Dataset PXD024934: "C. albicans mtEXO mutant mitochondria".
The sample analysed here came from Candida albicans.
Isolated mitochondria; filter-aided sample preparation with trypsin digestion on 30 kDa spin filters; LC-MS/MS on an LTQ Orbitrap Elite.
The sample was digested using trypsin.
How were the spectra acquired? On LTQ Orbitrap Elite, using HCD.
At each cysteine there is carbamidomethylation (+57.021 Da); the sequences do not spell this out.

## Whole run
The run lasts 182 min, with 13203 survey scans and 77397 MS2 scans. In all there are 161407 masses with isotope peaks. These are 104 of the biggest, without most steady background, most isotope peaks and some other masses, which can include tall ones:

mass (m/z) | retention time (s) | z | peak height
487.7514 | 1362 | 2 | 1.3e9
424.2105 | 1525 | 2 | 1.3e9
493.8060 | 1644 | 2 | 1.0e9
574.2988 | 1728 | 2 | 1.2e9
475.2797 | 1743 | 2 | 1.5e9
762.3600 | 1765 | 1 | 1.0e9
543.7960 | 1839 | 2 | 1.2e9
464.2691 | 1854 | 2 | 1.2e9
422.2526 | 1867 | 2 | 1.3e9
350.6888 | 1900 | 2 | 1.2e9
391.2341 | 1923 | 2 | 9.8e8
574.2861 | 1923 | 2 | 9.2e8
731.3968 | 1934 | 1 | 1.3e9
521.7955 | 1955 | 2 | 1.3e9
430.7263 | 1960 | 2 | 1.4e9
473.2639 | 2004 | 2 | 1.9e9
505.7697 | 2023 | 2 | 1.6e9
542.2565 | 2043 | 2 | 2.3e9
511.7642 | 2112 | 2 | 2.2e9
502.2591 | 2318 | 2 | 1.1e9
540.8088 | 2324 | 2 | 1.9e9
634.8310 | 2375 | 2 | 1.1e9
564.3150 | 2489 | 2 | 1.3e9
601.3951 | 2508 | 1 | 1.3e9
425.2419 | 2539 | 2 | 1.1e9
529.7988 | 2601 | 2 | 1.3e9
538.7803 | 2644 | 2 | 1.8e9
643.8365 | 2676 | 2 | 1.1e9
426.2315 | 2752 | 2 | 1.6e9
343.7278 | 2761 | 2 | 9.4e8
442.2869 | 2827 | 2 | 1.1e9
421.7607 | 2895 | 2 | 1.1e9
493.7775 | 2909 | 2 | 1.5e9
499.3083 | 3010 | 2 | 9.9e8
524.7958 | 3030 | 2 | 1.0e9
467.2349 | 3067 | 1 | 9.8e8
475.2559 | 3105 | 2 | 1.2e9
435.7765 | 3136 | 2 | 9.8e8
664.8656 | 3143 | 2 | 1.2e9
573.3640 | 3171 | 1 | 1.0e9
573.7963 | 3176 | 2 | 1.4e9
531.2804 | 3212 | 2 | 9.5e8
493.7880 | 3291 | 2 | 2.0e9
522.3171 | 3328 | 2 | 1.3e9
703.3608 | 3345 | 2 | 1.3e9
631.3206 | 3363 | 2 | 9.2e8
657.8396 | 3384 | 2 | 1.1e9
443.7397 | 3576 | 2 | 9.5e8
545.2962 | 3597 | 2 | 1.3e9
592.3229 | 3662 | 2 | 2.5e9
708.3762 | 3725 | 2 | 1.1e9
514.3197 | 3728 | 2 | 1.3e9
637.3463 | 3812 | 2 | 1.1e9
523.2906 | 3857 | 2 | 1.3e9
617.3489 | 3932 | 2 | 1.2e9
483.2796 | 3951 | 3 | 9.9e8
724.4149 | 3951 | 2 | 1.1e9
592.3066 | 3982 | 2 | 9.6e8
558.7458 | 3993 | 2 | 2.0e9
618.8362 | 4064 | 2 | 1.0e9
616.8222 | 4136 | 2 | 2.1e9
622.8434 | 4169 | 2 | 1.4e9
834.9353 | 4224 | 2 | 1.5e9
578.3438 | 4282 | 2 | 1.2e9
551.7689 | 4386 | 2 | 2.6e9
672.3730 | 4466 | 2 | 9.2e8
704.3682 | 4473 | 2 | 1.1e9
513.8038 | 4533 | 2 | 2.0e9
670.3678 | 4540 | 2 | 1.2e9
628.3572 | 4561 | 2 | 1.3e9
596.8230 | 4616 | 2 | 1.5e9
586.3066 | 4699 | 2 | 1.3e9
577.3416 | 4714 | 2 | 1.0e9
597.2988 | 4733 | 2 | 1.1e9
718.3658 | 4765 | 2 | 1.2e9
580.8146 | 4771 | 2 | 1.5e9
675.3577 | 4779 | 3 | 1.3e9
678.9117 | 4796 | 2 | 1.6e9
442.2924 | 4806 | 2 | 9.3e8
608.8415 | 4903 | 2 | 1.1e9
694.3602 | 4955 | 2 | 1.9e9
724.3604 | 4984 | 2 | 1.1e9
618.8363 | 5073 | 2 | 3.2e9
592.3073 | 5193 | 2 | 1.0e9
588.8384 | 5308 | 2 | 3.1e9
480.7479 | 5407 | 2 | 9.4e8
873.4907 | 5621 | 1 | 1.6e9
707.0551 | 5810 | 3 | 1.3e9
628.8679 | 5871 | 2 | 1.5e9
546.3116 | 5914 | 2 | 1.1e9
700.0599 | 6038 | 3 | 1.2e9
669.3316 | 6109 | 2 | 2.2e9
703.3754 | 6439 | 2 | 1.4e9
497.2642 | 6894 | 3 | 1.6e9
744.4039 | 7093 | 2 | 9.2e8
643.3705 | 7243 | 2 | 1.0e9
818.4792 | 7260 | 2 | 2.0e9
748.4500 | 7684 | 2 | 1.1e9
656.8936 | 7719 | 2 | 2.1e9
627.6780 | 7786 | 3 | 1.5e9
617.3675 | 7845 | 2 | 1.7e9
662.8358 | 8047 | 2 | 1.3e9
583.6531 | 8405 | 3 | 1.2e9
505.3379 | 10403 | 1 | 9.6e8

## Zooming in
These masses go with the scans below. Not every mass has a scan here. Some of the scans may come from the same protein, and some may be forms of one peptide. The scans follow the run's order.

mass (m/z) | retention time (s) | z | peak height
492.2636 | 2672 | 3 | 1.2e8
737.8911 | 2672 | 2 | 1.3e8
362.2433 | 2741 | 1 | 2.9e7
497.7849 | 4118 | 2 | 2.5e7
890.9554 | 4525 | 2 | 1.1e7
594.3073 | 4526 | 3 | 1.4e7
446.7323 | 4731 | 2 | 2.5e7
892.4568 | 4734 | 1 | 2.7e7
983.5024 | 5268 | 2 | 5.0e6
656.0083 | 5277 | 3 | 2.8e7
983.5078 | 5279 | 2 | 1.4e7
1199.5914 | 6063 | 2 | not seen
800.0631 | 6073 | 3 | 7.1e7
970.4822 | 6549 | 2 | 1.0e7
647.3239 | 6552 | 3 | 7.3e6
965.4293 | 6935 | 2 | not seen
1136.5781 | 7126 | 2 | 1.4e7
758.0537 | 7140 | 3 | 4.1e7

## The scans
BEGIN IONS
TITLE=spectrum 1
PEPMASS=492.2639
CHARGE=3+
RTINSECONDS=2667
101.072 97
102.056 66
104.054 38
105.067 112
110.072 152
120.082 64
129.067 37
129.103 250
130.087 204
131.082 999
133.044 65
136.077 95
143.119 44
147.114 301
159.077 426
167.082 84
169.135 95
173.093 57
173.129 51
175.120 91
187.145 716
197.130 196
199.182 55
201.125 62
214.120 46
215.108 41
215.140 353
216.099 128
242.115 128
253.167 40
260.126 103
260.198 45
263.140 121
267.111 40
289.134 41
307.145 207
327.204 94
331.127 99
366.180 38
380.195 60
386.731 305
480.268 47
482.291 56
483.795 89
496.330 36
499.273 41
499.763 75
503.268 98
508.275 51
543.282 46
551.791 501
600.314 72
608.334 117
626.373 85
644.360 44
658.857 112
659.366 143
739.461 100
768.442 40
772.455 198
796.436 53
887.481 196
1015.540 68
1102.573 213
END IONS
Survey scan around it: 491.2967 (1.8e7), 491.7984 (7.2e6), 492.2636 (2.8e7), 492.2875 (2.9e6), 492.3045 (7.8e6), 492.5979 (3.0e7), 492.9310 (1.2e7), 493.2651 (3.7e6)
Best hit: SATLSQDIRPVCK
Assignment confidence: 99%
Peak annotations: 147.114 y1, 307.145 y2, 503.268 y4, 659.366 y5, 772.455 y6, 386.731 y6^2+, 887.481 y7, 1015.540 y8, 508.275 y8^2+, 1102.573 y9, 551.791 y9^2+, 608.334 y10^2+, 658.857 y11^2+, 159.077 b2, 260.126 b3, 129.103 y1-H2O, 130.087 y1-NH3, 289.134 y2-H2O, 499.273 y8-H2O^2+, 499.763 y8-NH3^2+, 543.282 y9-NH3^2+, 242.115 b3-H2O, 131.082 a2, 169.135 int(PV-CO), 173.093 int(AT), 173.129 int(LS-CO), 187.145 int(TL-CO), 197.130 int(PV), 201.125 int(LS), 215.140 int(TL), 216.099 int(SQ), 331.127 int(SQD), 101.072 immonium Q, 133.044 immonium C(cam)

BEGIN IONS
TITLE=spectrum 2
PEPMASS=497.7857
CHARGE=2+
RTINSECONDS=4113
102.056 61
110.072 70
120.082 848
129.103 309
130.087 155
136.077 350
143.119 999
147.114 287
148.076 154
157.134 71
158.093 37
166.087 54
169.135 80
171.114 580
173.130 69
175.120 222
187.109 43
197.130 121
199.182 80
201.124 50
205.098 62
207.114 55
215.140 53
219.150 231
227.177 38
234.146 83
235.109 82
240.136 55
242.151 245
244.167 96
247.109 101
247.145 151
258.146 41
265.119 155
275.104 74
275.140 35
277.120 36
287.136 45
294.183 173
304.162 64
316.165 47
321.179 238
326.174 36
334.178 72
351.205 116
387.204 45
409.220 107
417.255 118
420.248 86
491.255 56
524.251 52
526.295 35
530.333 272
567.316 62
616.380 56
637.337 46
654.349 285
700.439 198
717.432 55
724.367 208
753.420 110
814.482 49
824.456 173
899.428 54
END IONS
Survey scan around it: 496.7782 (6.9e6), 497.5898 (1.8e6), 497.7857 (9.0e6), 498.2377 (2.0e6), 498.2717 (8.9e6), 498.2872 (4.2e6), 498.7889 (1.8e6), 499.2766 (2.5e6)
Best hit: GLAVSFVSSK
Assignment confidence: 99%
Peak annotations: 147.114 y1, 234.146 y2, 321.179 y3, 420.248 y4, 567.316 y5, 654.349 y6, 753.420 y7, 824.456 y8, 171.114 b2, 242.151 b3, 129.103 y1-H2O, 130.087 y1-NH3, 143.119 a2, 187.109 int(VS), 207.114 int(SF-CO), 219.150 int(FV-CO), 235.109 int(SF), 240.136 int(AVS-H2O), 247.145 int(FV), 258.146 int(AVS), 316.165 int(VSF-H2O), 334.178 int(VSF), 120.082 immonium F

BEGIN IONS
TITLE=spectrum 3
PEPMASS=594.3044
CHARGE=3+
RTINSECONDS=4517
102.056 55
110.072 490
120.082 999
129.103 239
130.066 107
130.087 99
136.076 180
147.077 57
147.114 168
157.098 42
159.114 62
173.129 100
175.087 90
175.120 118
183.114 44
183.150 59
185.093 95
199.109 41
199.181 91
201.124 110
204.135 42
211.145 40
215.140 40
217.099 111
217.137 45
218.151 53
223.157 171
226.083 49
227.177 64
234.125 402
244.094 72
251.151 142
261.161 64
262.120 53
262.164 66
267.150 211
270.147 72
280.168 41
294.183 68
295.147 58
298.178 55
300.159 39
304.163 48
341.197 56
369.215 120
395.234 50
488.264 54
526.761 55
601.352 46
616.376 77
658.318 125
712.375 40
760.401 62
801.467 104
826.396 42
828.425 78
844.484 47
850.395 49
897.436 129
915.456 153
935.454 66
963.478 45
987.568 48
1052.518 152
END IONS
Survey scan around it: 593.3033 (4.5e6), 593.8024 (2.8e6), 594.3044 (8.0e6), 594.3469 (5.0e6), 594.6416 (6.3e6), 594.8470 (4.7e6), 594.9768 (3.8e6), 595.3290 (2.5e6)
Best hit: NFPSIAVHSGLPQEER
Assignment confidence: 90%
Peak annotations: 175.120 y1, 304.163 y2, 658.318 y5, 828.425 y7, 915.456 y8, 1052.518 y9, 526.761 y9^2+, 760.401 y14^2+, 262.120 b2, 712.375 b7-NH3, 234.125 a2, 157.098 int(PS-CO), 173.129 int(SI-CO), 183.114 int(SI-H2O), 183.150 int(LP-CO), 185.093 int(PS), 201.124 int(SI), 211.145 int(LP), 280.168 int(PSI-H2O), 298.178 int(PSI), 369.215 int(PSIA), 102.056 immonium E, 110.072 immonium H, 120.082 immonium F

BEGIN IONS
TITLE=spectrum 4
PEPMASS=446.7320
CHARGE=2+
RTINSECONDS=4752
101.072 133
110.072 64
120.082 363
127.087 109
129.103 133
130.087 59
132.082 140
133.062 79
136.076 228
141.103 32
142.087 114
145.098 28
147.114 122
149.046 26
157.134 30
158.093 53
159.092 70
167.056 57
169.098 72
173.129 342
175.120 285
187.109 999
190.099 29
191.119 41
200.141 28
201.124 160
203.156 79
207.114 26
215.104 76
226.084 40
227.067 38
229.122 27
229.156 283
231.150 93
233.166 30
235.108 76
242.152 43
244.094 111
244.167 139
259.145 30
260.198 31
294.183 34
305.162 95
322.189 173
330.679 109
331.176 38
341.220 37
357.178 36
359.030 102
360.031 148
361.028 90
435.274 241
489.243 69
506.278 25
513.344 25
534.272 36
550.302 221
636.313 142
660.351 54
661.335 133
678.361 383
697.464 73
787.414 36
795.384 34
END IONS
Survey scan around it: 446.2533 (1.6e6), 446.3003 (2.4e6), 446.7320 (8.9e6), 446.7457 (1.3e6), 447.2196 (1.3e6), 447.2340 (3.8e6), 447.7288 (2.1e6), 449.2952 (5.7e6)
Best hit: DVQDIFR
Assignment confidence: 98%
Peak annotations: 175.120 y1, 322.189 y2, 435.274 y3, 550.302 y4, 678.361 y5, 215.104 b2, 158.093 y1-NH3, 305.162 y2-NH3, 660.351 y5-H2O, 661.335 y5-NH3, 330.679 y5-H2O^2+, 187.109 a2, 244.094 int(QD), 357.178 int(QDI), 101.072 immonium Q, 120.082 immonium F

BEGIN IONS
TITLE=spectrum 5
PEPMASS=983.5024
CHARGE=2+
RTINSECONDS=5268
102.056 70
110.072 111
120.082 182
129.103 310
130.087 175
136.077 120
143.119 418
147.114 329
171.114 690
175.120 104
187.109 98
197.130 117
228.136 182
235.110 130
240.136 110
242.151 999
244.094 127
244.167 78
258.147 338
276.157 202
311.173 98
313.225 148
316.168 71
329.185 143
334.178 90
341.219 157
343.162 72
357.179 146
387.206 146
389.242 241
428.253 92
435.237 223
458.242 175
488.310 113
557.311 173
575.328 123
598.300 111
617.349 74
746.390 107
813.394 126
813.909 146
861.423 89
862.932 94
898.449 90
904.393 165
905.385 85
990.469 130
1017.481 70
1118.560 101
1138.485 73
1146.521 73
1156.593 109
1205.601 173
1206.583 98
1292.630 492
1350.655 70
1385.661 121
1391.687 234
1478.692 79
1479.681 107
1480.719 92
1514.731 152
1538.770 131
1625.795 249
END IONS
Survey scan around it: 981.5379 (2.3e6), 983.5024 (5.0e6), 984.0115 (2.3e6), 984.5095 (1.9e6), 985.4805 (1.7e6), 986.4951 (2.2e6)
Against scan 2, this peptide measures about 971.43 Da heavier. Shared peaks include that scan's b2, b3 and y1. Moved by the same mass: that scan's y2 to 1205.601 (y10 here), y3 to 1292.630 (y11 here), y4 to 1391.687 (y12 here), y5 to 1538.770 (y13 here), y6 to 1625.795 (y14 here).
Best hit: GLAVSFVSSKEDEEVLEK
Assignment confidence: 90%
Peak annotations: 147.114 y1, 276.157 y2, 389.242 y3, 488.310 y4, 617.349 y5, 746.390 y6, 861.423 y7, 990.469 y8, 1118.560 y9, 1205.601 y10, 1292.630 y11, 1391.687 y12, 1538.770 y13, 1625.795 y14, 813.394 y14^2+, 862.932 y15^2+, 898.449 y16^2+, 171.114 b2, 242.151 b3, 341.219 b4, 428.253 b5, 575.328 b6, 1478.692 b14, 129.103 y1-H2O, 130.087 y1-NH3, 258.147 y2-H2O, 557.311 b6-H2O, 143.119 a2, 313.225 a4, 187.109 int(VS), 235.110 int(SF), 316.168 int(VSF-H2O), 334.178 int(VSF), 102.056 immonium E, 120.082 immonium F

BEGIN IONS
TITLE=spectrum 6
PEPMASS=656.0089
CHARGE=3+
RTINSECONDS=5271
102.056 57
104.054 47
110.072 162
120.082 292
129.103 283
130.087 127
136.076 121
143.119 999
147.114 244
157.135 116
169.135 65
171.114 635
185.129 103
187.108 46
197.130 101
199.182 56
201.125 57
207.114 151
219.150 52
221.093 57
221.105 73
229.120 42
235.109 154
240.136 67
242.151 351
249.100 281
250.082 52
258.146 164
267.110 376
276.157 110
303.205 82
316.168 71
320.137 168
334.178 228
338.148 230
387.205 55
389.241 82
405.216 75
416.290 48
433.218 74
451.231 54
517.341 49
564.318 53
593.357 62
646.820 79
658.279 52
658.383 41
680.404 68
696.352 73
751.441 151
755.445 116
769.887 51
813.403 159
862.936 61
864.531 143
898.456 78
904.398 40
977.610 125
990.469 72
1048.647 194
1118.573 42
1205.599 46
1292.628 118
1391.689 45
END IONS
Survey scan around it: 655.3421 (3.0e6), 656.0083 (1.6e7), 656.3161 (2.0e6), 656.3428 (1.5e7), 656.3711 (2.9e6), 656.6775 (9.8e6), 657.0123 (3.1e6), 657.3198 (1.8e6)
Same neutral mass as scan 5, at another charge and at about the same time. Recurring here: scan 5's y8, y9, y10, y11, y12, y14^2+, y15^2+ and y16^2+.
Best hit: GLAVSFVSSKEDEEVLEK
Assignment confidence: 99%
Peak annotations: 147.114 y1, 276.157 y2, 389.241 y3, 990.469 y8, 1118.573 y9, 1205.599 y10, 1292.628 y11, 646.820 y11^2+, 1391.689 y12, 696.352 y12^2+, 769.887 y13^2+, 813.403 y14^2+, 862.936 y15^2+, 898.456 y16^2+, 171.114 b2, 242.151 b3, 129.103 y1-H2O, 130.087 y1-NH3, 258.146 y2-H2O, 143.119 a2, 157.135 int(LA-CO), 185.129 int(LA), 187.108 int(VS), 201.125 int(EV-CO), 207.114 int(SF-CO), 229.120 int(EV), 235.109 int(SF), 316.168 int(VSF-H2O), 334.178 int(VSF), 405.216 int(AVSF), 102.056 immonium E, 120.082 immonium F

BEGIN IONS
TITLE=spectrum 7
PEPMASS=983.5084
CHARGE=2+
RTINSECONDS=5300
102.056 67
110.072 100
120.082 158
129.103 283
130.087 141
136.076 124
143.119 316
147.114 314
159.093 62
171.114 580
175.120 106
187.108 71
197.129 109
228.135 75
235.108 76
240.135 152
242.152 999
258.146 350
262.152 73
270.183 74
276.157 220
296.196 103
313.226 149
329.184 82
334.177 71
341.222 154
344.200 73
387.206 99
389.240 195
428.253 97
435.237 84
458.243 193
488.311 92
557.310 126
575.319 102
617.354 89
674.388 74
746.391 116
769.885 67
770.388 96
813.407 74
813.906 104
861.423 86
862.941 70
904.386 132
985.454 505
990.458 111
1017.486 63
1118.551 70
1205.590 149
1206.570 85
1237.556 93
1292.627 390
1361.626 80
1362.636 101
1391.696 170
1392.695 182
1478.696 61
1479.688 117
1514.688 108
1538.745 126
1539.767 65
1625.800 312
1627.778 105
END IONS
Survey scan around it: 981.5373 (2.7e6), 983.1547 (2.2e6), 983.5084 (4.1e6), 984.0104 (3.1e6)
The same neutral mass as scan 6, at another charge and at about the same time. The peaks in common include that scan's y8, y9, y10, y11, y12, y13^2+, y14^2+ and y15^2+.
Best hit: GLAVSFVSSKEDEEVLEK
Assignment confidence: 99%
Peak annotations: 147.114 y1, 276.157 y2, 389.240 y3, 488.311 y4, 617.354 y5, 746.391 y6, 861.423 y7, 990.458 y8, 1118.551 y9, 1205.590 y10, 1292.627 y11, 1391.696 y12, 1538.745 y13, 769.885 y13^2+, 1625.800 y14, 813.407 y14^2+, 862.941 y15^2+, 171.114 b2, 242.152 b3, 341.222 b4, 428.253 b5, 575.319 b6, 674.388 b7, 1478.696 b14, 129.103 y1-H2O, 130.087 y1-NH3, 258.146 y2-H2O, 557.310 b6-H2O, 143.119 a2, 313.226 a4, 187.108 int(VS), 235.108 int(SF), 334.177 int(VSF), 102.056 immonium E, 120.082 immonium F, 770.388 y13^2+ isotope, 813.906 y14^2+ isotope, 1392.695 y12 isotope

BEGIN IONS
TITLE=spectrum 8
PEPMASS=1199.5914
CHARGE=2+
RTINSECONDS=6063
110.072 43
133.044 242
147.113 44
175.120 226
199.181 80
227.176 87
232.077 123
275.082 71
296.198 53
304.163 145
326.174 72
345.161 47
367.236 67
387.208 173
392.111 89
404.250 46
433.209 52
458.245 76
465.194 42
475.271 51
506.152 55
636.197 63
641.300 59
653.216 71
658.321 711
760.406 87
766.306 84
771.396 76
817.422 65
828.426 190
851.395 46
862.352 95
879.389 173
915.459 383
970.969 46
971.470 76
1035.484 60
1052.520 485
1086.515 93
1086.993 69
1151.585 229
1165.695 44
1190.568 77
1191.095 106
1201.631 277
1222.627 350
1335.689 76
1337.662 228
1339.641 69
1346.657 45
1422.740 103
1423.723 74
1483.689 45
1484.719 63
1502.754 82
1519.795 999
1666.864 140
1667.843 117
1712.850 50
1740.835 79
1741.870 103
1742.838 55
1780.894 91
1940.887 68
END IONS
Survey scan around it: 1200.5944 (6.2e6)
Against scan 3, the neutral mass is about 617.28 Da heavier. Recurring here: scan 3's y1, y2, y5, y7, y8, y9 and y14^2+. Shifted by that mass: that scan's b2 to 879.389 (b7 here).
Best hit: LLCACNFPSIAVHSGLPQEER
Assignment confidence: 99%
Peak annotations: 175.120 y1, 304.163 y2, 433.209 y3, 658.321 y5, 771.396 y6, 828.426 y7, 915.459 y8, 1052.520 y9, 1151.585 y10, 1222.627 y11, 1422.740 y13, 1519.795 y14, 760.406 y14^2+, 1666.864 y15, 1780.894 y16, 970.969 y17^2+, 1086.515 y19^2+, 227.176 b2, 387.208 b3, 458.245 b4, 879.389 b7, 1346.657 b12, 641.300 y5-NH3, 1035.484 y9-NH3, 1502.754 y14-NH3, 862.352 b7-NH3, 199.181 a2, 851.395 a7, 1191.095 p-NH3^2+, 232.077 int(CA), 275.082 int(CN), 345.161 int(LCA), 392.111 int(CAC), 506.152 int(CACN), 110.072 immonium H, 133.044 immonium C(cam), 971.470 y17^2+ isotope

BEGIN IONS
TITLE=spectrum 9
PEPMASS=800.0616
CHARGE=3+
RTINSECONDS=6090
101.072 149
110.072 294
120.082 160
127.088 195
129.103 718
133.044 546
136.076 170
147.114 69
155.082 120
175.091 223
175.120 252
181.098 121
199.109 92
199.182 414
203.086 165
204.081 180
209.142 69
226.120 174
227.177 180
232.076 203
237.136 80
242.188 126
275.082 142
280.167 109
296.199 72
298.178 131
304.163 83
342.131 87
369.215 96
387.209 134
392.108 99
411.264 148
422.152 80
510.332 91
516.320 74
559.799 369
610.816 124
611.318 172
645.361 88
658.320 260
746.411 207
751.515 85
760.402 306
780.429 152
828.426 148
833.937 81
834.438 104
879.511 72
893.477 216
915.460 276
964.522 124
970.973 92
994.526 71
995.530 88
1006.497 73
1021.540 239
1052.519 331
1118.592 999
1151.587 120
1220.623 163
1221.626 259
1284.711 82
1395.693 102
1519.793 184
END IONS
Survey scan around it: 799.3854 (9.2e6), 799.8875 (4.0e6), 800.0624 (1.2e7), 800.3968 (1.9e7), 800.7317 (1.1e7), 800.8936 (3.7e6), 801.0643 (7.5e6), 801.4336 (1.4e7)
Same neutral mass as scan 8, in a different charge state and at about the same time. The peaks in common include that scan's y5, y7, y8, y9, y10, y14, y14^2+ and y17^2+.
Best hit: LLCACNFPSIAVHSGLPQEER
Assignment confidence: 99%
Peak annotations: 175.120 y1, 304.163 y2, 658.320 y5, 828.426 y7, 915.460 y8, 1052.519 y9, 1151.587 y10, 1519.793 y14, 760.402 y14^2+, 833.937 y15^2+, 970.973 y17^2+, 1006.497 y18^2+, 227.177 b2, 387.209 b3, 199.182 a2, 280.167 int(PSI-H2O), 298.178 int(PSI), 369.215 int(PSIA), 392.108 int(CAC), 422.152 int(CNF), 101.072 immonium Q, 110.072 immonium H, 120.082 immonium F, 133.044 immonium C(cam), 834.438 y15^2+ isotope

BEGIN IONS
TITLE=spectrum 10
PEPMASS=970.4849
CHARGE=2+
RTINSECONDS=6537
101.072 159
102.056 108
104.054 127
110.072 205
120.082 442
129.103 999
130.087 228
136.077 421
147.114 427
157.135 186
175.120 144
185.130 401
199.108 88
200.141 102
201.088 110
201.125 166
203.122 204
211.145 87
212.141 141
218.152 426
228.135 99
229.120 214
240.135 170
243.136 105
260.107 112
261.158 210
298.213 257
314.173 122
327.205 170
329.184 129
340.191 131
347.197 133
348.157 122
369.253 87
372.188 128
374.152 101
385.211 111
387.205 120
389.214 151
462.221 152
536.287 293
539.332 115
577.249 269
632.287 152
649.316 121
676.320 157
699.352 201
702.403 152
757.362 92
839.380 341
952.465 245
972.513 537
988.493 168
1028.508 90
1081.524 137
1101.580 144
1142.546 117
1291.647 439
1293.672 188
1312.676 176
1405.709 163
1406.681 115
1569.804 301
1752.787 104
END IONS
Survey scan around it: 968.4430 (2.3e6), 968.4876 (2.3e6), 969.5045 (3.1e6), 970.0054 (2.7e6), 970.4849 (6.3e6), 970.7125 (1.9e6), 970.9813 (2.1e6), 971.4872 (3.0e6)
Best hit: KFMQNPLEIYVDDEAK
Assignment confidence: 99%
Peak annotations: 147.114 y1, 218.152 y2, 347.197 y3, 462.221 y4, 577.249 y5, 676.320 y6, 839.380 y7, 952.465 y8, 1081.524 y9, 1291.647 y11, 1405.709 y12, 649.316 b5, 988.493 b8, 1101.580 b9, 129.103 y1-H2O, 130.087 y1-NH3, 200.141 y2-H2O, 201.125 y2-NH3, 329.184 y3-H2O, 632.287 b5-NH3, 340.191 int(PLE), 374.152 int(MQN), 101.072 immonium Q, 102.056 immonium E, 104.054 immonium M, 120.082 immonium F, 136.077 immonium Y

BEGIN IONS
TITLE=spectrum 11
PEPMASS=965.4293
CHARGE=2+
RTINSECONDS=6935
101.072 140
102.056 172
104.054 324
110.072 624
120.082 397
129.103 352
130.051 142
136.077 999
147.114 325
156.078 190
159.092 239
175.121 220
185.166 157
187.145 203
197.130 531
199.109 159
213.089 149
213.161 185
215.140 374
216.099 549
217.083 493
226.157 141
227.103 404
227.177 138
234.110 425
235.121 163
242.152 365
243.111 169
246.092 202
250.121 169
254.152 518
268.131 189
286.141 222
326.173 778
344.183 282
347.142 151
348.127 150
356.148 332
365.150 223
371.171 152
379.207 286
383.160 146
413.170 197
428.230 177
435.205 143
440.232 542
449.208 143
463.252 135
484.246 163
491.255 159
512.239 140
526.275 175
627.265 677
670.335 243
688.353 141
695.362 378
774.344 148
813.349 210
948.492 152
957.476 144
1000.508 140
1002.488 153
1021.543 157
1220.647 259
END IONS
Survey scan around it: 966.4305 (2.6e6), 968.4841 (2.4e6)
Best hit: ITEFPEEGVDPSTYMNT
Assignment confidence: 90%
Peak annotations: 234.110 y2, 365.150 y3, 813.349 y7, 215.140 b2, 344.183 b3, 491.255 b4, 1002.488 b9, 102.056 y1-H2O, 216.099 y2-H2O, 217.083 y2-NH3, 347.142 y3-H2O, 348.127 y3-NH3, 197.130 b2-H2O, 326.173 b3-H2O, 187.145 a2, 268.131 int(EGV-H2O), 286.141 int(EGV), 356.148 int(PEE), 413.170 int(PEEG), 449.208 int(PSTY), 512.239 int(PEEGV), 627.265 int(PEEGVD), 104.054 immonium M, 120.082 immonium F, 136.077 immonium Y

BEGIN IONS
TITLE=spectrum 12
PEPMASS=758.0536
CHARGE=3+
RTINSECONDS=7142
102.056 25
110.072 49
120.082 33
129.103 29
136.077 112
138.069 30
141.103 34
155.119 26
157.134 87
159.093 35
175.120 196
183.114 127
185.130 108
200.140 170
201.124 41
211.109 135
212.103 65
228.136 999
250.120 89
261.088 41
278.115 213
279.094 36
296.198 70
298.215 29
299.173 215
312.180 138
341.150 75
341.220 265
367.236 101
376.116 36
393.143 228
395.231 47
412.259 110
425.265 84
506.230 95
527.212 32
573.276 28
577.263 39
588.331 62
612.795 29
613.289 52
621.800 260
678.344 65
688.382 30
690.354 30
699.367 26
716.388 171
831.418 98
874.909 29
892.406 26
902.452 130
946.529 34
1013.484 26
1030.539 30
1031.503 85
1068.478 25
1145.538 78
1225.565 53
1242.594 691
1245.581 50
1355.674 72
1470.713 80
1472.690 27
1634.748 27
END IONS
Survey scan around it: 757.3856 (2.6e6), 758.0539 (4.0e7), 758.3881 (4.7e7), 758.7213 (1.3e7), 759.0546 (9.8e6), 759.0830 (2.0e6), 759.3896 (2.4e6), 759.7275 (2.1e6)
Best hit: INLAINYDLPNEADQYLHR
Assignment confidence: 99%
Peak annotations: 175.120 y1, 312.180 y2, 425.265 y3, 588.331 y4, 716.388 y5, 831.418 y6, 902.452 y7, 1031.503 y8, 1145.538 y9, 573.276 y9^2+, 1242.594 y10, 621.800 y10^2+, 1355.674 y11, 678.344 y11^2+, 1470.713 y12, 228.136 b2, 341.220 b3, 412.259 b4, 699.367 y5-NH3, 1013.484 y8-H2O, 1225.565 y10-NH3, 612.795 y10-H2O^2+, 613.289 y10-NH3^2+, 211.109 b2-NH3, 395.231 b4-NH3, 200.140 a2, 157.134 int(LA-CO), 185.130 int(LA), 212.103 int(PN), 250.120 int(NY-CO), 278.115 int(NY), 298.215 int(LAI), 299.173 int(NLA), 341.150 int(PNE), 393.143 int(NYD), 506.230 int(INYD), 527.212 int(PNEAD), 102.056 immonium E, 110.072 immonium H, 136.077 immonium Y

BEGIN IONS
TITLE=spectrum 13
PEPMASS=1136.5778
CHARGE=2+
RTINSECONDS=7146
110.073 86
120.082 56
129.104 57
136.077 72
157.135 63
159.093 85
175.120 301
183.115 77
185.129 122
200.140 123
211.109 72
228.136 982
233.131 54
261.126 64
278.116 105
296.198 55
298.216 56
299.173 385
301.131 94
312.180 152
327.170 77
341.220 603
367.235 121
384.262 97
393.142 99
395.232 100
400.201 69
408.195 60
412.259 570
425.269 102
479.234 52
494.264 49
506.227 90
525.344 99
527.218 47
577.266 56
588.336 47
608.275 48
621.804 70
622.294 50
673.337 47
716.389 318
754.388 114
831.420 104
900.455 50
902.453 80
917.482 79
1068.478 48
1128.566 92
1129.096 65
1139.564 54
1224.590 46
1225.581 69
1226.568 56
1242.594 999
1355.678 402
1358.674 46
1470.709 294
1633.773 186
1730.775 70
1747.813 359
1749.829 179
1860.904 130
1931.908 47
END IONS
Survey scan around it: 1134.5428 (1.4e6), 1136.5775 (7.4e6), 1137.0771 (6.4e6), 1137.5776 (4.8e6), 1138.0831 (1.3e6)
Same neutral mass as scan 12, at another charge and at about the same time. Recurring here: scan 12's y4, y5, y6, y7, y10, y10^2+, y11 and y12.
Best hit: INLAINYDLPNEADQYLHR
Assignment confidence: 99%
Peak annotations: 175.120 y1, 312.180 y2, 425.269 y3, 588.336 y4, 716.389 y5, 831.420 y6, 902.453 y7, 1242.594 y10, 621.804 y10^2+, 1355.678 y11, 1470.709 y12, 1633.773 y13, 1747.813 y14, 1860.904 y15, 228.136 b2, 341.220 b3, 412.259 b4, 525.344 b5, 917.482 b8, 1224.590 y10-H2O, 1225.581 y10-NH3, 1730.775 y14-NH3, 211.109 b2-NH3, 395.232 b4-NH3, 900.455 b8-NH3, 200.140 a2, 384.262 a4, 157.135 int(LA-CO), 185.129 int(LA), 278.116 int(NY), 298.216 int(LAI), 299.173 int(NLA), 393.142 int(NYD), 506.227 int(INYD), 110.073 immonium H, 136.077 immonium Y

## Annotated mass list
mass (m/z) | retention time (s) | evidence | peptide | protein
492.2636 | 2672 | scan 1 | SATLSQDIRPVCK | SUB2
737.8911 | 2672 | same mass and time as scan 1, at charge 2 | SATLSQDIRPVCK | SUB2
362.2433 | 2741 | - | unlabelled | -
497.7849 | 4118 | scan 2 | GLAVSFVSSK | SUB2
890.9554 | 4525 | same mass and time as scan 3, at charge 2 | NFPSIAVHSGLPQEER | SUB2
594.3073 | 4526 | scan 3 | NFPSIAVHSGLPQEER | SUB2
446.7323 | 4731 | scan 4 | DVQDIFR | SUB2
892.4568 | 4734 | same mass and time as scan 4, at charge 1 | DVQDIFR | SUB2
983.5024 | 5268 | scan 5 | GLAVSFVSSKEDEEVLEK | SUB2
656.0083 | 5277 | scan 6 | GLAVSFVSSKEDEEVLEK | SUB2
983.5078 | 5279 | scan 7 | GLAVSFVSSKEDEEVLEK | SUB2
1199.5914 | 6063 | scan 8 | LLCACNFPSIAVHSGLPQEER | SUB2
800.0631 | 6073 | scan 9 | LLCACNFPSIAVHSGLPQEER | SUB2
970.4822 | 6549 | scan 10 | KFMQNPLEIYVDDEAK | SUB2
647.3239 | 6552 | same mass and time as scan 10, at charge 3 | KFMQNPLEIYVDDEAK | SUB2
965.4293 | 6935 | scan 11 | ITEFPEEGVDPSTYMNT | SUB2
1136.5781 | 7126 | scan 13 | INLAINYDLPNEADQYLHR | SUB2
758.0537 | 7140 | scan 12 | INLAINYDLPNEADQYLHR | SUB2

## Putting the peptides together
- Scans 1, 2, 3, 4, 5, 6, 7, 8, 9, 10, 11, 12 and 13: 9 peptides of ATP-dependent RNA helicase SUB2 (SUB2, A0A1D8PKZ3). These scans cover residues 216-222, 234-262, 312-332, 362-380, 391-408 and 417-433 of its 433 residues.